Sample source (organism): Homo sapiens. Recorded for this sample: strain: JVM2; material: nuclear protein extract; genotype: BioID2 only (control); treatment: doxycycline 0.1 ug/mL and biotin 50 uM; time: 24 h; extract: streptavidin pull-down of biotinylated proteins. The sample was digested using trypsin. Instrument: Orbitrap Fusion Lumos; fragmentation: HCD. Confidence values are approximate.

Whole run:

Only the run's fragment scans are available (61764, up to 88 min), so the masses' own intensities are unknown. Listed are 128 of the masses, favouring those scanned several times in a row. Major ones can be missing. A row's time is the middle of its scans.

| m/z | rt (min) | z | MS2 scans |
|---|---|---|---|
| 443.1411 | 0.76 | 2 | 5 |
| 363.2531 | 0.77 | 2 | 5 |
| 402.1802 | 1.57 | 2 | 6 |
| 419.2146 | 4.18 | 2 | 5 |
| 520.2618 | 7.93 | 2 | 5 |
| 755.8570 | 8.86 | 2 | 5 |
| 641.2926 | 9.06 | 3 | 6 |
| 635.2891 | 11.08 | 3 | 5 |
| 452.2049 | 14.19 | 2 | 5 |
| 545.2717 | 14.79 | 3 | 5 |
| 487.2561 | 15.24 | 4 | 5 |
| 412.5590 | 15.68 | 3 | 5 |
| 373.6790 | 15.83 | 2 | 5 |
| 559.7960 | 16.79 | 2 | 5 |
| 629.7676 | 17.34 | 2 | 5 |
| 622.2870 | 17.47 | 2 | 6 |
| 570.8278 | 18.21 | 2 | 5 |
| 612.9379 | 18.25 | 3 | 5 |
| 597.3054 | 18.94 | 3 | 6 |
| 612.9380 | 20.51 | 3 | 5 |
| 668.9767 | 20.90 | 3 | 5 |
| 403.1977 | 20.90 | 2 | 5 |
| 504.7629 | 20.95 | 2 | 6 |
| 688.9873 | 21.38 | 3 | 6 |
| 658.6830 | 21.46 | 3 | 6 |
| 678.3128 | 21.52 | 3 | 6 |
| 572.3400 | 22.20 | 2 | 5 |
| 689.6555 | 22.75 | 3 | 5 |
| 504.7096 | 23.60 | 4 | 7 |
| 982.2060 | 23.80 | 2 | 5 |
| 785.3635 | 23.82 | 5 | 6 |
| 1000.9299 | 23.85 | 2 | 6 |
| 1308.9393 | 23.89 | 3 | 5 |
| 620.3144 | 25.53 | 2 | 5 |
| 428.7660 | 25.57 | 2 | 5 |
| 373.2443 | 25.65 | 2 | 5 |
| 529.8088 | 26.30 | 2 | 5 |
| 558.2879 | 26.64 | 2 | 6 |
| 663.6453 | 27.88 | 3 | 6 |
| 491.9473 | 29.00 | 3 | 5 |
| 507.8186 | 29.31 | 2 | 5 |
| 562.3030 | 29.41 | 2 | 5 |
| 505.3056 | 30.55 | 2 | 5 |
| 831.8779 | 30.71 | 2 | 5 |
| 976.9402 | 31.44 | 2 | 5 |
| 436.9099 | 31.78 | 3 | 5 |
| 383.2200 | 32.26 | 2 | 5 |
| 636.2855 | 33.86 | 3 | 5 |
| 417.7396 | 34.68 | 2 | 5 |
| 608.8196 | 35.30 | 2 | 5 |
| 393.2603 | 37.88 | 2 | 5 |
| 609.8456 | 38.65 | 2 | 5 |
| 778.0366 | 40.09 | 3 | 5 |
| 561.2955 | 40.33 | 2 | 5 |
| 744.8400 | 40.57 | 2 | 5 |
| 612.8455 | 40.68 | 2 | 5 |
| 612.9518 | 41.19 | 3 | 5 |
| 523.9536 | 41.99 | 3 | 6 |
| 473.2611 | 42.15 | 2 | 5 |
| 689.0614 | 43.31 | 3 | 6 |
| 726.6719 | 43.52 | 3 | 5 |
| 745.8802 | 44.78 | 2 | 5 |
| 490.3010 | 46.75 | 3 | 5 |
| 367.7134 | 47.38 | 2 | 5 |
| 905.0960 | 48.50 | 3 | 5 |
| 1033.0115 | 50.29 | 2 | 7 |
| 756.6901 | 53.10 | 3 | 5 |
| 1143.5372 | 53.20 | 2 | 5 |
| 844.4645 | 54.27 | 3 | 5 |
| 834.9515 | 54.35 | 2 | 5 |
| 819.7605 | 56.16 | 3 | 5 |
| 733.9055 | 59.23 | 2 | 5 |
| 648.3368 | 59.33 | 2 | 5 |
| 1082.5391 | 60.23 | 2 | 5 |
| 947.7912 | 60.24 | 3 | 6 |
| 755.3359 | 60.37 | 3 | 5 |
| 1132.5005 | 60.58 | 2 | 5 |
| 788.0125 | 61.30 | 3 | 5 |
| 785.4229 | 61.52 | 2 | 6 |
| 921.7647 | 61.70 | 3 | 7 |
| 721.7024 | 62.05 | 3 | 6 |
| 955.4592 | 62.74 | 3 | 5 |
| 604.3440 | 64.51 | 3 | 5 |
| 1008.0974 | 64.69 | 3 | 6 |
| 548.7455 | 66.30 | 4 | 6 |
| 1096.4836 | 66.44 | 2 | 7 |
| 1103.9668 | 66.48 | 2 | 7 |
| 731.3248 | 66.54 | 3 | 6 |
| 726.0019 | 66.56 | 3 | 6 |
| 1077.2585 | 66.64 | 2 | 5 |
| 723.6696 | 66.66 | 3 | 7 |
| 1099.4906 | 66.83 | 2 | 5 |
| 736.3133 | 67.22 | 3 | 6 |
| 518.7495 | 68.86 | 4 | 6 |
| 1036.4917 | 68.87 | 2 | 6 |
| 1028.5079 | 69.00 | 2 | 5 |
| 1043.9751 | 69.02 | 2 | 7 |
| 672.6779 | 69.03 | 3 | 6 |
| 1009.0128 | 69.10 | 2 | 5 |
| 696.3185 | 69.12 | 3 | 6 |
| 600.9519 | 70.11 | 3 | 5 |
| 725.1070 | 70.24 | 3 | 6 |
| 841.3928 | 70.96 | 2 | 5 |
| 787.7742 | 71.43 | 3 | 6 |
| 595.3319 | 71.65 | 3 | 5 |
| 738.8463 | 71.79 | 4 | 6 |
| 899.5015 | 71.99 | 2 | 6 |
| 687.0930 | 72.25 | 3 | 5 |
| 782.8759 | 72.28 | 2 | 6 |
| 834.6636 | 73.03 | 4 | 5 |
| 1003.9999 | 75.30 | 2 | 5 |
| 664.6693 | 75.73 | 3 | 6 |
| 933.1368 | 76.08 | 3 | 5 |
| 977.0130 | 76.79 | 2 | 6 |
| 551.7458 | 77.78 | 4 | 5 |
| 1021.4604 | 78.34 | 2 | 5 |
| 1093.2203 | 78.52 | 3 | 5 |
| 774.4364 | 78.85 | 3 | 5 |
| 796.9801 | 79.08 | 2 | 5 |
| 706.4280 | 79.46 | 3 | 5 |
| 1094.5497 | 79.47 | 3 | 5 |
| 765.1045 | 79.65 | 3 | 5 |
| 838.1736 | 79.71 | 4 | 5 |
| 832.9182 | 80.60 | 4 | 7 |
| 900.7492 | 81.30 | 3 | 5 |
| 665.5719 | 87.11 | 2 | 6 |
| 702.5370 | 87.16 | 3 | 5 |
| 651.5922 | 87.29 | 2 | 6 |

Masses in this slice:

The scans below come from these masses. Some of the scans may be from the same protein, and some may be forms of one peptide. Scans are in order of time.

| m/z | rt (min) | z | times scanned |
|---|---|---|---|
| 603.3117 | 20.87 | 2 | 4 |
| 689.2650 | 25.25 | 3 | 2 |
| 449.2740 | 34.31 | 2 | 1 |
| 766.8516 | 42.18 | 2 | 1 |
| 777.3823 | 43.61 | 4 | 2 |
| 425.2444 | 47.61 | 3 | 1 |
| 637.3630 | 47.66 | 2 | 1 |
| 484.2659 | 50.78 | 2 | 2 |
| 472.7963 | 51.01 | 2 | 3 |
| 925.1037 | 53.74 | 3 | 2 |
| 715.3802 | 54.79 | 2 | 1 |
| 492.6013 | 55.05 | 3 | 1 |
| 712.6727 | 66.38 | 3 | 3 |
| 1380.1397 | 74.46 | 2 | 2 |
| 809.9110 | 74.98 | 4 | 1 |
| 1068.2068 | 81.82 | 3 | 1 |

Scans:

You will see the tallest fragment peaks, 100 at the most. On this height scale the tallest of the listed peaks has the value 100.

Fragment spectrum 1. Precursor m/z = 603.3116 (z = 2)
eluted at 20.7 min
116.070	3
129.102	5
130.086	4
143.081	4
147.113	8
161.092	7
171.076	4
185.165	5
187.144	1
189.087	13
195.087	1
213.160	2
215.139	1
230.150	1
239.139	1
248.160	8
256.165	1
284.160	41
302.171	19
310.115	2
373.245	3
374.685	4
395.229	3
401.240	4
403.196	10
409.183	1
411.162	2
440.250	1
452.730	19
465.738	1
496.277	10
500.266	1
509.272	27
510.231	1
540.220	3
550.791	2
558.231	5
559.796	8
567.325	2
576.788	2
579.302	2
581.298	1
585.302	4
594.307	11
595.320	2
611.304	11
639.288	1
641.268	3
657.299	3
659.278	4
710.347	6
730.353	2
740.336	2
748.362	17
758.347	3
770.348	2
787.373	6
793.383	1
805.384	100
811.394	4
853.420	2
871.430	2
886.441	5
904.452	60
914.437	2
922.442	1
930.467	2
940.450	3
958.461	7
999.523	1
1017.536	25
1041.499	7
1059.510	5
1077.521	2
Leading candidate: STLVGHDTFTK, very high
Peaks accounted for: y1-H2O (129.102), y1-NH3 (130.086), y1 (147.113), a2 (161.092), b2-H2O (171.076), LV-CO internal (185.165), TL-CO internal (187.144), b2 (189.087), GH internal (195.087), LV internal (213.160), TL internal (215.139), y2-H2O (230.150), y2 (248.160), b3-H2O (284.160), b3 (302.171), GHD internal (310.115), a4 (373.245), y6++ (374.685), y3 (395.229), b4 (401.240), y7++ (403.196), VGHD internal (409.183), GHDT internal (411.162), b5-H2O (440.250), y8++ (452.730), y4 (496.277), y9-H2O++ (500.266), y9++ (509.272), y10-H2O++ (550.791), y10++ (559.796), a6 (567.325), precursor-H2O++ (594.307), b6 (595.320), y5 (611.304), b7 (710.347), y6-H2O (730.353), y6 (748.362), y7-H2O (787.373), b8-H2O (793.383), y7 (805.384), b8 (811.394), y8-H2O (886.441), y8 (904.452), a9 (930.467), b9-H2O (940.450), b9 (958.461), y9-H2O (999.523), y9 (1017.536), b10-H2O (1041.499), b10 (1059.510)

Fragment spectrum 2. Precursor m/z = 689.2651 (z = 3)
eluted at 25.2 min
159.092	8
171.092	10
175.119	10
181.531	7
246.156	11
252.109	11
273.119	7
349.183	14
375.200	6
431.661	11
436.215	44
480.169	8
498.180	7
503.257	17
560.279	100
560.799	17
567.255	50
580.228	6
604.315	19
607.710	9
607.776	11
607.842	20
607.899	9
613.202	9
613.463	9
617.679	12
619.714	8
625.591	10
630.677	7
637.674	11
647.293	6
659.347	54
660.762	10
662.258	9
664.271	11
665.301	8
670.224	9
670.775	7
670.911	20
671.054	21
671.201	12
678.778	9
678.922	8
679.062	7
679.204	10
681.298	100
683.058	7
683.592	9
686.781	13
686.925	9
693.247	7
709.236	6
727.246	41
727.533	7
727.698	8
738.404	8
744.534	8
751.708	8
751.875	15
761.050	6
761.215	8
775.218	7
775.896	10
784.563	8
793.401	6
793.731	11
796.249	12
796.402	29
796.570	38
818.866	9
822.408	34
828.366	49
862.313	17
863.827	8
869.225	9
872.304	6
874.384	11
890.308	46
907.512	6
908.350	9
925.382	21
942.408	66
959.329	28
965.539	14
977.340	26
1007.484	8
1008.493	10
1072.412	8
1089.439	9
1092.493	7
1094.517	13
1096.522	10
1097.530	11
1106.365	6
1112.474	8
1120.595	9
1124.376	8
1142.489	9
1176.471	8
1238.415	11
Leading candidate: GGHMDDGGYSM[Oxidation]NFNMSSSR, very high
Peaks accounted for: y1 (175.119), b3 (252.109), y3 (349.183), y4 (436.215), b5-H2O (480.169), b5 (498.180), y5 (567.255), y10-NH3++ (580.228), b6 (613.202), b12++ (619.714), y6-NH3 (664.271), b7 (670.224), y6 (681.298), precursor-NH3+++ (683.592), b13++ (693.247), b8-H2O (709.236), b8 (727.246), y7 (828.366), a9 (862.313), b9-H2O (872.304), b9 (890.308), y8-NH3 (925.382), y8 (942.408), b10-H2O (959.329), b10 (977.340), y9-NH3 (1072.412), y9 (1089.439), b11-H2O (1106.365), y10-CH4SO (1112.474), b11 (1124.376), y10 (1176.471), b12 (1238.415)

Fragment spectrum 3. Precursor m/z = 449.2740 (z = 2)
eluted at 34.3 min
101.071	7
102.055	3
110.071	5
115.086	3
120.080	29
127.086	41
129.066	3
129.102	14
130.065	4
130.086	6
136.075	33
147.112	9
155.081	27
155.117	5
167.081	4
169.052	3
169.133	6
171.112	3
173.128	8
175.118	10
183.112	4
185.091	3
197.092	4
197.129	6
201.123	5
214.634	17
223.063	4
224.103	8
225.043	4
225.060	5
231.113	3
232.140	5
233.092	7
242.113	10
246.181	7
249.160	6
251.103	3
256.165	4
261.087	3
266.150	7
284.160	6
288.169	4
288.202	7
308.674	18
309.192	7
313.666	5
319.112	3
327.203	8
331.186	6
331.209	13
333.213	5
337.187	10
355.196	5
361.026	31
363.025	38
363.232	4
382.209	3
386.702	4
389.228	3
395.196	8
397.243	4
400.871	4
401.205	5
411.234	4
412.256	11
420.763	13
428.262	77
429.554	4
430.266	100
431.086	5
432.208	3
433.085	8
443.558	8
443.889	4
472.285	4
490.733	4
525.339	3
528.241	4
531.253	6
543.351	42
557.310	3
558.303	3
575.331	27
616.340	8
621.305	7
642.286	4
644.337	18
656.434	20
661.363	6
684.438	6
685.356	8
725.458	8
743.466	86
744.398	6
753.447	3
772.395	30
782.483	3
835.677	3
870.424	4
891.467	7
Leading candidate: GPSLIPSVK, very high
Peaks accounted for: a2 (127.086), y1-H2O (129.102), y1-NH3 (130.086), y1 (147.112), b2 (155.081), b3-H2O (224.103), b3 (242.113), y2 (246.181), PSV-H2O internal (266.150), PSV internal (284.160), a4 (327.203), y3 (333.213), b4-H2O (337.187), b4 (355.196), y7-H2O++ (363.232), IPSV internal (397.243), y4-H2O (412.256), y8++ (420.763), y4 (430.266), y5-H2O (525.339), y5 (543.351), y6 (656.434), y7-H2O (725.458), y7 (743.466)

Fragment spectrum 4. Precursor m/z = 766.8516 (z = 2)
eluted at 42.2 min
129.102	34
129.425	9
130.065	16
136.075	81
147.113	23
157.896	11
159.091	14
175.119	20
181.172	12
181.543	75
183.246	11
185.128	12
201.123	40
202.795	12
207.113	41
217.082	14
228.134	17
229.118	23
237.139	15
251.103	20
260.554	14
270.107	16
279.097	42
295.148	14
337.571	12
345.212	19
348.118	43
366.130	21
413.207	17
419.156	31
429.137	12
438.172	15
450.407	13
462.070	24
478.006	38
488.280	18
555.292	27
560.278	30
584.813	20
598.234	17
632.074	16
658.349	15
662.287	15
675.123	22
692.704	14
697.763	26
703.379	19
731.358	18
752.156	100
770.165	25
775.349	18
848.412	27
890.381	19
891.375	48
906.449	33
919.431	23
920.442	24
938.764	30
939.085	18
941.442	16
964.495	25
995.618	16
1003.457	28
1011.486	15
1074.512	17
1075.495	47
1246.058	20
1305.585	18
Leading candidate: DLTEALDEDADPTK, high
Peaks accounted for: y1-H2O (129.102), y1 (147.113), a2 (201.123), b2 (229.118), y3 (345.212), y7 (775.349), y8 (890.381), y9 (1003.457)

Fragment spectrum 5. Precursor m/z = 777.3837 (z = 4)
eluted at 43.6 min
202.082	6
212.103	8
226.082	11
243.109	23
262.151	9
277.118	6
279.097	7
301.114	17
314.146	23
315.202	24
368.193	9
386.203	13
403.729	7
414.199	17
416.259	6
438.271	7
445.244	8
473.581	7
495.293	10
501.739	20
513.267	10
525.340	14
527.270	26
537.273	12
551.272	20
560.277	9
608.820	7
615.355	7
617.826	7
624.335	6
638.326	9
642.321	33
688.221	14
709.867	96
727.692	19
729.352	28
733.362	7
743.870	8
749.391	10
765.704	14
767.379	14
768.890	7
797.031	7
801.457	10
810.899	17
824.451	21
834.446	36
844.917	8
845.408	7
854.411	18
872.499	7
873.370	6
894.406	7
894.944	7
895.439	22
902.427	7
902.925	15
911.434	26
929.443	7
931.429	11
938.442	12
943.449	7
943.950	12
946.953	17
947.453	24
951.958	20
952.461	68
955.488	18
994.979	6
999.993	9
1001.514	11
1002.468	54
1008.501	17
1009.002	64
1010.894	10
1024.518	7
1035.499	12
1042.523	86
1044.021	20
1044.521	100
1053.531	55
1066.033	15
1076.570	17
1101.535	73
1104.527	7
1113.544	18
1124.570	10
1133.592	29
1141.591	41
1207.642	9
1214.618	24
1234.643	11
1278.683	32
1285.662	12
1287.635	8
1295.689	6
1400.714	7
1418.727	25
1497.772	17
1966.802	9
Leading candidate: FEYSHGPIAVLANSSDPSTGPESTHPLPAK, very high
Peaks accounted for: b2 (277.118), y3 (315.202), LANS internal (386.203), y14+++ (473.581), b9++ (501.739), y5 (525.340), b10++ (551.272), y12-H2O++ (608.820), y12++ (617.826), y14++ (709.867), b14++ (743.870), y15++ (767.379), y16++ (810.899), y17-H2O++ (845.408), y17++ (854.411), y18-H2O++ (902.427), y18-NH3++ (902.925), y18++ (911.434), b8 (931.429), y19-NH3++ (938.442), y19++ (946.953), y19++ isotope (947.453), y20-NH3++ (994.979), b9 (1002.468), y21-H2O++ (1044.021), y21-NH3++ (1044.521), y10 (1076.570), b10 (1101.535), y11 (1133.592), b11 (1214.618), y12 (1234.643), b12 (1285.662), y14-H2O (1400.714), y14 (1418.727)
Probable co-eluting peptide: VLHSSNPVPLYAPNLSPPADSR, charge 3, m/z 777.74; its peaks: y2 (262.151), b6 (638.326), y6 (642.321), y7 (729.352), b8 (834.446), y10 (1053.531), y11 (1124.570), b11 (1207.642), b12 (1278.683), y12 (1287.635), y14 (1497.772)

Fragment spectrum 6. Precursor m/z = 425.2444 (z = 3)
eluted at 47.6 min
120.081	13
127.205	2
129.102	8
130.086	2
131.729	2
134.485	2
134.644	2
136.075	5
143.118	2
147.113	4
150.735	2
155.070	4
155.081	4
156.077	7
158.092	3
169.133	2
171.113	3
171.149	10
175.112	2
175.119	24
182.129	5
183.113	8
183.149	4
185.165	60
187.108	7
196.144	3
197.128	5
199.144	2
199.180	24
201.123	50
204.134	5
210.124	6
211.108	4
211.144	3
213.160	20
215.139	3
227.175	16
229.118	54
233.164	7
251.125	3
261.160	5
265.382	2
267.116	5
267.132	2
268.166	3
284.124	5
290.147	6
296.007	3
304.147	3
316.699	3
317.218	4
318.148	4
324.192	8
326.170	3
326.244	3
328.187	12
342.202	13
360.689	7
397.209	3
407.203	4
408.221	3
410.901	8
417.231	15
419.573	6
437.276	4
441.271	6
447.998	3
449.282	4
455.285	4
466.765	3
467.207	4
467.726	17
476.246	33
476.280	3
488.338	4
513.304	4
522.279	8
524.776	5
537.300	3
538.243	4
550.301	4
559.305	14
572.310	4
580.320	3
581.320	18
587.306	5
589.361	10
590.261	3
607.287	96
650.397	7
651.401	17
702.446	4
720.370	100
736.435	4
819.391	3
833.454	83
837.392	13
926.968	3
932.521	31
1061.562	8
Leading candidate: IVEVLLMK[Carboxymethyl]DR, moderate
Peaks accounted for: y1-NH3 (158.092), y1 (175.119), a2 (185.165), LL-CO internal (199.180), VE-CO internal (201.123), VE-H2O internal (211.108), b2 (213.160), LL internal (227.175), VE internal (229.118), y2 (290.147), y4++ (304.147), MK[Carboxymethyl] internal (318.148), b3-H2O (324.192), VLL internal (326.244), VEV internal (328.187), b3 (342.202), y5++ (360.689), y6-H2O++ (408.221), y6++ (417.231), precursor-NH3+++ (419.573), b4 (441.271), EVLL internal (455.285), y7++ (466.765), y3 (476.246), y8-H2O++ (522.279), y9-NH3++ (572.310), y4-NH3 (590.261), y4 (607.287), y5 (720.370), y6 (833.454), y7 (932.521), y8 (1061.562)

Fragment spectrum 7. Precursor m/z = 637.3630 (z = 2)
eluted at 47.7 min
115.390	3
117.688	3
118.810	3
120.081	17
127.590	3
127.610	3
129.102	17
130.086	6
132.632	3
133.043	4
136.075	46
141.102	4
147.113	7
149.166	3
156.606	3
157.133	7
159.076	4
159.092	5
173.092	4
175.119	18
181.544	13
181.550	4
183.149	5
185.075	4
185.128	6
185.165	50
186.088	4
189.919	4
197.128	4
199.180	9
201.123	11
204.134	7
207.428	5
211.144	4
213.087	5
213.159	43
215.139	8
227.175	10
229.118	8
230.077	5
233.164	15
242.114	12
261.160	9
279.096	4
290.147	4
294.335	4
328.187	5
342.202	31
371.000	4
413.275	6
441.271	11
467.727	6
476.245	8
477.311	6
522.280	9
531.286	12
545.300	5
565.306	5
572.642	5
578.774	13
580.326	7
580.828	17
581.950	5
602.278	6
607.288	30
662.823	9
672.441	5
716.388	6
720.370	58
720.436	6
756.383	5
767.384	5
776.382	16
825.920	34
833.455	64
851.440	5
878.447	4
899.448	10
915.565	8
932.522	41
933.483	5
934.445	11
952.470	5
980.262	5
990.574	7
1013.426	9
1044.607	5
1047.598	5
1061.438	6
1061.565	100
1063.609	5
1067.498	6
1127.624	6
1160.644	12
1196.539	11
Leading candidate: IVEVLLMK[Carboxymethyl]DR, moderate
Peaks accounted for: y1 (175.119), a2 (185.165), LL-CO internal (199.180), VE-CO internal (201.123), b2 (213.159), LL internal (227.175), VE internal (229.118), y2 (290.147), VEV internal (328.187), b3 (342.202), a4 (413.275), b4 (441.271), y3 (476.245), y8-H2O++ (522.280), y8++ (531.286), y4 (607.288), y5 (720.370), y6 (833.455), y7 (932.522), y8 (1061.565), y9 (1160.644)

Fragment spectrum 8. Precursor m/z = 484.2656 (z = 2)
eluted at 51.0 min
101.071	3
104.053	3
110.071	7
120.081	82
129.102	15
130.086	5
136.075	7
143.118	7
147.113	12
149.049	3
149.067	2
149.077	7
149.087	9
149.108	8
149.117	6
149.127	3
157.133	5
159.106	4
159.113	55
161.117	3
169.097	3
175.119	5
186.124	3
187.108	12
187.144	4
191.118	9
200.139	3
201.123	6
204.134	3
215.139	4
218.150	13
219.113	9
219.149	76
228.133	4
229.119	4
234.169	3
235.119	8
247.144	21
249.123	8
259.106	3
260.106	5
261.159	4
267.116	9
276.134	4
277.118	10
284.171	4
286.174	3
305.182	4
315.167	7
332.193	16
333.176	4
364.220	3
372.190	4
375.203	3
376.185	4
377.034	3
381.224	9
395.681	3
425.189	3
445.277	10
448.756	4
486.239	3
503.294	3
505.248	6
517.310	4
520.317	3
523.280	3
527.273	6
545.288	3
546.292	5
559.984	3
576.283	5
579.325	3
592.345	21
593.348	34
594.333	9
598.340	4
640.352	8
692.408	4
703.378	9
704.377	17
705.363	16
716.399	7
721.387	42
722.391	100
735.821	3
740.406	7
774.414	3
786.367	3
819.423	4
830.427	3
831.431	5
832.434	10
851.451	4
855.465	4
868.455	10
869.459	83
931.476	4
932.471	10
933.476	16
Leading candidate: VFQ[Deamidated]FLNAK, very high
Peaks accounted for: imm F (120.081), y1-H2O (129.102), y1-NH3 (130.086), y1 (147.113), y2-H2O (200.139), y2-NH3 (201.123), y2 (218.150), a2 (219.149), b2 (247.144), y3-NH3 (315.167), y3 (332.193), FLN internal (375.203), b3 (376.185), y4 (445.277), b4-H2O (505.248), y5 (592.345), y6 (721.387), y7 (868.455)

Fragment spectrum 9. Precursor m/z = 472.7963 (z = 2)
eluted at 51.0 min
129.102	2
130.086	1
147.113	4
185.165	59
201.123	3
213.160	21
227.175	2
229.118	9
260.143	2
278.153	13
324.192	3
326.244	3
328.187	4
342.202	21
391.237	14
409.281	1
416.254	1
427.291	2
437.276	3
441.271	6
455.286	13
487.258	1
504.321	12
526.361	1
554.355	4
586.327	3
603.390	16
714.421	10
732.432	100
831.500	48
Leading candidate: IVEVLLMK, very high
Peaks accounted for: y1-H2O (129.102), y1-NH3 (130.086), y1 (147.113), a2 (185.165), VE-CO internal (201.123), b2 (213.160), LL internal (227.175), VE internal (229.118), y2-H2O (260.143), y2 (278.153), b3-H2O (324.192), VLL internal (326.244), VEV internal (328.187), b3 (342.202), y3 (391.237), y7++ (416.254), b4 (441.271), EVLL internal (455.286), y4 (504.321), a5 (526.361), b5 (554.355), y5 (603.390), y6-H2O (714.421), y6 (732.432), y7 (831.500)

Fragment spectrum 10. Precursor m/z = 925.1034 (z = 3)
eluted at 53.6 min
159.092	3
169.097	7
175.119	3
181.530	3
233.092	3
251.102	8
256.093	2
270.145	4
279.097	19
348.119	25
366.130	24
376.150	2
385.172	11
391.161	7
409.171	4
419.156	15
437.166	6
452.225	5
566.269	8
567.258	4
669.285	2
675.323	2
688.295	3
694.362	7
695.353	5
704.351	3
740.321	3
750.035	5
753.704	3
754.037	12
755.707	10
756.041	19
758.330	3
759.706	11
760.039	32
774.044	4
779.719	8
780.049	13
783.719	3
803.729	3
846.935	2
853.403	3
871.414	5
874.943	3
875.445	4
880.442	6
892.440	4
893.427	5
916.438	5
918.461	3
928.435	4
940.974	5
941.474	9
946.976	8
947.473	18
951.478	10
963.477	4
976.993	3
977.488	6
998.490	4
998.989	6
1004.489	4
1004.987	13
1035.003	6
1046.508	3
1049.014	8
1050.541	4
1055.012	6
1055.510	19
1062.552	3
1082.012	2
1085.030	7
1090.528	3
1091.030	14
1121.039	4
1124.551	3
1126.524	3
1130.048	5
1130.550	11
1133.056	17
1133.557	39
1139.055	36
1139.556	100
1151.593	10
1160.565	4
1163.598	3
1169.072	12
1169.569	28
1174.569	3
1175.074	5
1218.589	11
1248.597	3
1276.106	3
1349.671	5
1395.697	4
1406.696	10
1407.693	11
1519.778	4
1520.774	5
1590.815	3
Leading candidate: unassigned

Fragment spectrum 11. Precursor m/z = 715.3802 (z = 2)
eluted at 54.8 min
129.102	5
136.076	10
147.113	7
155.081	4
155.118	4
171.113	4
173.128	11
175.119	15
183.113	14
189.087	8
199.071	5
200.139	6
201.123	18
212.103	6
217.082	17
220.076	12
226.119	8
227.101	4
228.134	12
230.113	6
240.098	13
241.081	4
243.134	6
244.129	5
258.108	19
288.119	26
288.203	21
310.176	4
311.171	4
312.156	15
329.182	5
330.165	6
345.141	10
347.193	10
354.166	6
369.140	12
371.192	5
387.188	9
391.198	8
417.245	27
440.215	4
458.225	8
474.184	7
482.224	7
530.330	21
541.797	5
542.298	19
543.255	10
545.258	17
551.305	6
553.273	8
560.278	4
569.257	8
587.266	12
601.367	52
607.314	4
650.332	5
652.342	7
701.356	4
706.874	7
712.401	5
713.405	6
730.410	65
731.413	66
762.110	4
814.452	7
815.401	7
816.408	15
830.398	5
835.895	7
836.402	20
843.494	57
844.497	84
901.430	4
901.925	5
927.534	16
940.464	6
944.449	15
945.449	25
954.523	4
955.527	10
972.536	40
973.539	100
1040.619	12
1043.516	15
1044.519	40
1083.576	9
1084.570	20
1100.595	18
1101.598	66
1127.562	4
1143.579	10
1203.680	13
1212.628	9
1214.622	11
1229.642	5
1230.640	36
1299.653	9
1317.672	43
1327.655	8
Leading candidate: LSEQELEALELR, very high
Peaks accounted for: a2 (173.128), y1 (175.119), b2-H2O (183.113), b2 (201.123), y2 (288.203), b3-H2O (312.156), b3 (330.165), SEQ internal (345.141), QEL internal (371.192), y3 (417.245), b4-H2O (440.215), b4 (458.225), SEQE internal (474.184), y4 (530.330), y9-H2O++ (541.797), b5-H2O (569.257), b5 (587.266), y5 (601.367), precursor-NH3++ (706.874), y6-H2O (712.401), y6 (730.410), y7 (843.494), y8-H2O (954.523), y8 (972.536), y9-NH3 (1083.576), y9 (1100.595), y10 (1229.642), y11-NH3 (1299.653)

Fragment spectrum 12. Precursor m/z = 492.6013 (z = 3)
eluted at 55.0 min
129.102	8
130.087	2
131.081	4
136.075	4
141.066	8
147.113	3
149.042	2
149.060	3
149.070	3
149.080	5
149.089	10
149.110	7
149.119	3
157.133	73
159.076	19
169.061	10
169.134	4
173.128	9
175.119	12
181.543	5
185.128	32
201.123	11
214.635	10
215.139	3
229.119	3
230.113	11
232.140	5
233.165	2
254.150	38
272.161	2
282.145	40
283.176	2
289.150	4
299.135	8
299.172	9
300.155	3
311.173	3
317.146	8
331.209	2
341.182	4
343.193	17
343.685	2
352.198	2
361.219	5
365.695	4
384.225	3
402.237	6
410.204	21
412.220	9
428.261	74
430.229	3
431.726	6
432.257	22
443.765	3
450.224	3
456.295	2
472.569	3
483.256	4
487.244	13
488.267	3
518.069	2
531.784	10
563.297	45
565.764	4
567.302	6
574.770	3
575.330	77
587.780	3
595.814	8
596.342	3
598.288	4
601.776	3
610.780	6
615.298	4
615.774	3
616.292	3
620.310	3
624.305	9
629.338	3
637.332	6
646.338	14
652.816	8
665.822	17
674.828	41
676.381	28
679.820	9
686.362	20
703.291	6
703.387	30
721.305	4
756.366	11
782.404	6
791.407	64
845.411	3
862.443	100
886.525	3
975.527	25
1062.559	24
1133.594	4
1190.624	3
Leading candidate: AITGASLADIMAK[Carboxymethyl]R, moderate
Peaks accounted for: TG-CO internal (131.081), TG-H2O internal (141.066), a2 (157.133), TG internal (159.076), SL-CO internal (173.128), y1 (175.119), b2 (185.128), SL internal (201.123), IT internal (215.139), DI internal (229.119), TGA internal (230.113), ITG-H2O internal (254.150), ITG internal (272.161), LAD internal (300.155), TGAS internal (317.146), b4 (343.193), y2 (361.219), y7++ (431.726), y3 (432.257), b6-H2O (483.256), y8++ (488.267), y9++ (531.784), y4 (563.297), y10++ (567.302), y11++ (595.814), b7-H2O (596.342), y12-H2O++ (637.332), y12++ (646.338), y5 (676.381), b9-H2O (782.404), y6 (791.407), y7-NH3 (845.411), y7 (862.443), y8 (975.527), y9 (1062.559), y10 (1133.594), y11 (1190.624)

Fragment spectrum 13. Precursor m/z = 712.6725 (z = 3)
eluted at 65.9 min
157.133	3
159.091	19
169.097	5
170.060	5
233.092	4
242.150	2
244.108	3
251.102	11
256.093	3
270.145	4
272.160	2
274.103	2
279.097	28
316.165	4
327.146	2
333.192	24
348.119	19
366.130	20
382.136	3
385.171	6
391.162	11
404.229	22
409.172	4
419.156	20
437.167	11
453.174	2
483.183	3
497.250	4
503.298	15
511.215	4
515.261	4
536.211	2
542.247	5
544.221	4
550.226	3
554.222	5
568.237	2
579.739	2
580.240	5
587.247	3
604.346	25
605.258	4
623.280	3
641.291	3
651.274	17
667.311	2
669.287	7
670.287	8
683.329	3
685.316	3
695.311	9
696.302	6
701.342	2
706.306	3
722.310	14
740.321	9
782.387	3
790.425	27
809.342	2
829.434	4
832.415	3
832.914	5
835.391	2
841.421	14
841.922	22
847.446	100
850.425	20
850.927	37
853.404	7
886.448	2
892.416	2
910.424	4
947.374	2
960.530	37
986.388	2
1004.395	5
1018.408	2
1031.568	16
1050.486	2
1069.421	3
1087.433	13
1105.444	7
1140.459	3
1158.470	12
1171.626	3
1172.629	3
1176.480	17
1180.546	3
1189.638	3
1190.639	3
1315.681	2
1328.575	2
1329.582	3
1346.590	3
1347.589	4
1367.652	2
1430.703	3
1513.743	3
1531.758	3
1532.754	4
Leading candidate: YDSAPATDGS[Dehydrated]GTALGWTVAWK, low; or YDSAPATD[Dehydrated]GSGTALGWTVAWK, very low; or YDSAPAT[Dehydrated]DGSGTALGWTVAWK, very low
The fragments leave the site open.
Peaks accounted for (best match): imm W (159.091), AP internal (169.097), ALG internal (242.150), GW internal (244.108), a2 (251.102), DSA-H2O internal (256.093), PAT internal (270.145), TVA internal (272.160), DSA internal (274.103), b2 (279.097), y2-NH3 (316.165), y2 (333.192), b3-H2O (348.119), b3 (366.130), PATD internal (385.171), y3 (404.229), a4 (409.172), b4-H2O (419.156), b4 (437.167), y4 (503.298), PATDGS[Dehydrated] internal (511.215), b6-H2O (587.247), y5 (604.346), b6 (605.258), b7 (706.306), y6 (790.425), y7-H2O (829.434), y17-H2O++ (841.421), y17-H2O++ isotope (841.922), y7 (847.446), y17++ (850.425), y17++ isotope (850.927), b10 (947.374), y8 (960.530), b11-H2O (986.388), b11 (1004.395), y9 (1031.568), b12-H2O (1087.433), b12 (1105.444), b13-H2O (1158.470), y11-H2O (1171.626), y11-H2O isotope (1172.629), b13 (1176.480), y11 (1189.638), y11 isotope (1190.639), y13 (1315.681), b15-H2O (1328.575), b15-H2O isotope (1329.582), b15 (1346.590), b15 isotope (1347.589), y14 (1430.703), y15-H2O (1513.743), y15 (1531.758), y15 isotope (1532.754)

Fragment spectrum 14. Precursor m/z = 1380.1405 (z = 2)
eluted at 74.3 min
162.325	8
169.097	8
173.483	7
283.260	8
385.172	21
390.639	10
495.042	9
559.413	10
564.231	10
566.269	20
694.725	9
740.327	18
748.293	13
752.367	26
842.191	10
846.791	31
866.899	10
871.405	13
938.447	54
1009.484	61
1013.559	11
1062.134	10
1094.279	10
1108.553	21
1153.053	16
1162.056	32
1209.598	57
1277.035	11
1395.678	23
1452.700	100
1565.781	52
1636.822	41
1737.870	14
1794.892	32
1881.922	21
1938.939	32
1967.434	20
Leading candidate: YDSAPATDGSGTALGWTVAWK[Carboxymethyl]NNYR, moderate
Peaks accounted for: AP internal (169.097), PATD internal (385.172), y4 (566.269), y5 (752.367), y6 (938.447), y7 (1009.484), y8 (1108.553), y21-H2O++ (1153.053), y21++ (1162.056), y9 (1209.598), y10 (1395.678), y11 (1452.700), y12 (1565.781), y13 (1636.822), y14 (1737.870), y15 (1794.892), y16 (1881.922), y17 (1938.939)

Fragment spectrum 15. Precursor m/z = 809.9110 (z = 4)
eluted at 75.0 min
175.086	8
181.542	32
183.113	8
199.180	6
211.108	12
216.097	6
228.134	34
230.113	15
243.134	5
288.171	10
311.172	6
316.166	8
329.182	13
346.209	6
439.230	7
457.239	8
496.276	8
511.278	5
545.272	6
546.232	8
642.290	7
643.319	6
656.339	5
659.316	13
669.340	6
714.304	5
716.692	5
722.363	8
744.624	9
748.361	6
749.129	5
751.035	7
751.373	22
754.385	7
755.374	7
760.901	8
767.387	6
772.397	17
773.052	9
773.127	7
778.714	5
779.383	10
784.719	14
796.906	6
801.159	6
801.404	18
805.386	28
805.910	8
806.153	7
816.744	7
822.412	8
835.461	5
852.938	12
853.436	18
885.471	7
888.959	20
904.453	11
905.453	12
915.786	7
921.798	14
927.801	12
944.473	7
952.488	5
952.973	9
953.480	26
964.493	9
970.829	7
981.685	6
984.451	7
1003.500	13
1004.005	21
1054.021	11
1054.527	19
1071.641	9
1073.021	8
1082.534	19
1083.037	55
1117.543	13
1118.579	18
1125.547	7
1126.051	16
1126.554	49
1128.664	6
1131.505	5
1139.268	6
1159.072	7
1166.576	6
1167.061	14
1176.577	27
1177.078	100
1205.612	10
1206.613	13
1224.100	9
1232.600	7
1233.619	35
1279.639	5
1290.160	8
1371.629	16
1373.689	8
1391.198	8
Relative to scan 1, this peptide measures about 2031.01 Da heavier. Shared peaks include scan 1's y4, y6, y7 and y8.
Leading candidate: INTQW[Oxidation]LLTSGTTEANAWKSTLVGHDTFTK, moderate
Peaks accounted for: b2-NH3 (211.108), b2 (228.134), b3-H2O (311.172), b3 (329.182), b4-H2O (439.230), b4 (457.239), y4 (496.276), TQW[Oxidation]L internal (545.272), NTQW[Oxidation] internal (546.232), b5-NH3 (642.290), b5 (659.316), y18+++ (669.340), y6 (748.361), y21+++ (751.035), b6-H2O (754.385), b6-NH3 (755.374), b6 (772.397), y22+++ (784.719), y7 (805.386), y23+++ (822.412), y15++ (852.938), y15++ isotope (853.436), b7 (885.471), y8 (904.453), y8 isotope (905.453), y17-NH3++ (944.473), y17++ (952.973), y18++ (1003.500), y18++ isotope (1004.005), y19++ (1054.021), y19++ isotope (1054.527), y20++ (1082.534), y21-NH3++ (1117.543), y10 (1118.579), y21++ (1126.051), y22++ (1176.577), y11 (1205.612), y11 isotope (1206.613), y23-H2O++ (1224.100)

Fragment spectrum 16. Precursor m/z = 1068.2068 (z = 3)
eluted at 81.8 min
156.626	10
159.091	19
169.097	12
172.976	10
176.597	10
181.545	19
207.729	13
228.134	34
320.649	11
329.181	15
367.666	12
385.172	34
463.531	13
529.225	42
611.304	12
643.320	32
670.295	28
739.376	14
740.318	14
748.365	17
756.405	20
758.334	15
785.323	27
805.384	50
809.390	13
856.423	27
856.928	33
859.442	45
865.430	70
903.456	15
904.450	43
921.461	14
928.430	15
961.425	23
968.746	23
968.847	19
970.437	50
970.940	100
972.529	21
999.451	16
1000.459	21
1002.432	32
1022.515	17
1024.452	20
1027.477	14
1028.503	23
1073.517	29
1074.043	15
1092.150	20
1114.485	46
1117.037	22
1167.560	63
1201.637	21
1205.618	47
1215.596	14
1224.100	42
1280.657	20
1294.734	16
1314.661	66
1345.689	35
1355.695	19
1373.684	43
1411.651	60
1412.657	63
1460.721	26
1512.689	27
Leading candidate: INTQWLLTSGT[Dehydrated]TEANAWKSTLVGHDTFTK, very low; or INTQWLLTSGTT[Dehydrated]EANAWKSTLVGHDTFTK, very low; or INTQWLLTS[Dehydrated]GTTEANAWKSTLVGHDTFTK, very low
The fragments leave the site open.
Peaks accounted for (best match): imm W (159.091), b2 (228.134), b3 (329.181), T[Dehydrated]TEA internal (385.172), y5 (611.304), b5 (643.320), b6-NH3 (739.376), y6 (748.365), b6 (756.405), y7 (805.384), y8 (904.450), y20++ (1073.517), y21++ (1117.037), y22++ (1167.560), y11 (1205.618), y23-NH3++ (1215.596), y23++ (1224.100), y24++ (1280.657), y25++ (1373.684)

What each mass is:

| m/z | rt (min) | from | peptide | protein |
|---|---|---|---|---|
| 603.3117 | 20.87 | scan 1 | STLVGHDTFTK | Streptavidin (P22629) of Streptomyces avidinii, a contaminant |
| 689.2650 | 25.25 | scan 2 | GGHMDDGGYSM[Oxidation]NFNMSSSR | RBMX (or a close relative) |
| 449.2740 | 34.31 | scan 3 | GPSLIPSVK | EPC1 |
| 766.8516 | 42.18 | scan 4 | DLTEALDEDADPTK | BAZ1A |
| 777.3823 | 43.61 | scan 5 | FEYSHGPIAVLANSSDPSTGPESTHPLPAK | CDK13 |
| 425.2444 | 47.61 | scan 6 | IVEVLLMK[Carboxymethyl]DR (uncertain) | RBMX (or a close relative), if the peptide is right |
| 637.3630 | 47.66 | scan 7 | IVEVLLMK[Carboxymethyl]DR (uncertain) | RBMX (or a close relative), if the peptide is right |
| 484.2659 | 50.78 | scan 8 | VFQ[Deamidated]FLNAK | RPL24 |
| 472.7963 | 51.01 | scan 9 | IVEVLLMK | RBMX (or a close relative) |
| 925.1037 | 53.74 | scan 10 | unlabelled | - |
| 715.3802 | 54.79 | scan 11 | LSEQELEALELR | RBM5 |
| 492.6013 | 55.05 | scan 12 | AITGASLADIMAK[Carboxymethyl]R (uncertain) | RPL24, if the peptide is right |
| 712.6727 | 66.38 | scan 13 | YDSAPATDGS[Dehydrated]GTALGWTVAWK (site uncertain) | Streptavidin (P22629) of Streptomyces avidinii, a contaminant |
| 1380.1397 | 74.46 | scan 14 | YDSAPATDGSGTALGWTVAWK[Carboxymethyl]NNYR (uncertain) | Streptavidin (P22629) of Streptomyces avidinii, a contaminant, if the peptide is right |
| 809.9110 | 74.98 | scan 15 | INTQW[Oxidation]LLTSGTTEANAWKSTLVGHDTFTK (uncertain) | Streptavidin (P22629) of Streptomyces avidinii, a contaminant, if the peptide is right |
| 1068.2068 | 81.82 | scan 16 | INTQWLLTSGT[Dehydrated]TEANAWKSTLVGHDTFTK (only a guess) | Streptavidin (P22629) of Streptomyces avidinii, a contaminant, if the peptide is right |

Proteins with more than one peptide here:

- Scans 1 and 13: 2 peptides of Streptavidin (P22629, Streptomyces avidinii), a common contaminant. These scans cover residues 84-104 and 146-156 of its 183 residues. Scans 14, 15 and 16 may belong here too.
- Scans 2 and 9: 2 peptides of RNA-binding motif protein, X chromosome (RBMX, P38159). These scans cover residues 34-41 and 126-144 of its 391 residues. Each could also come from a close relative. Scans 6 and 7 may belong here too.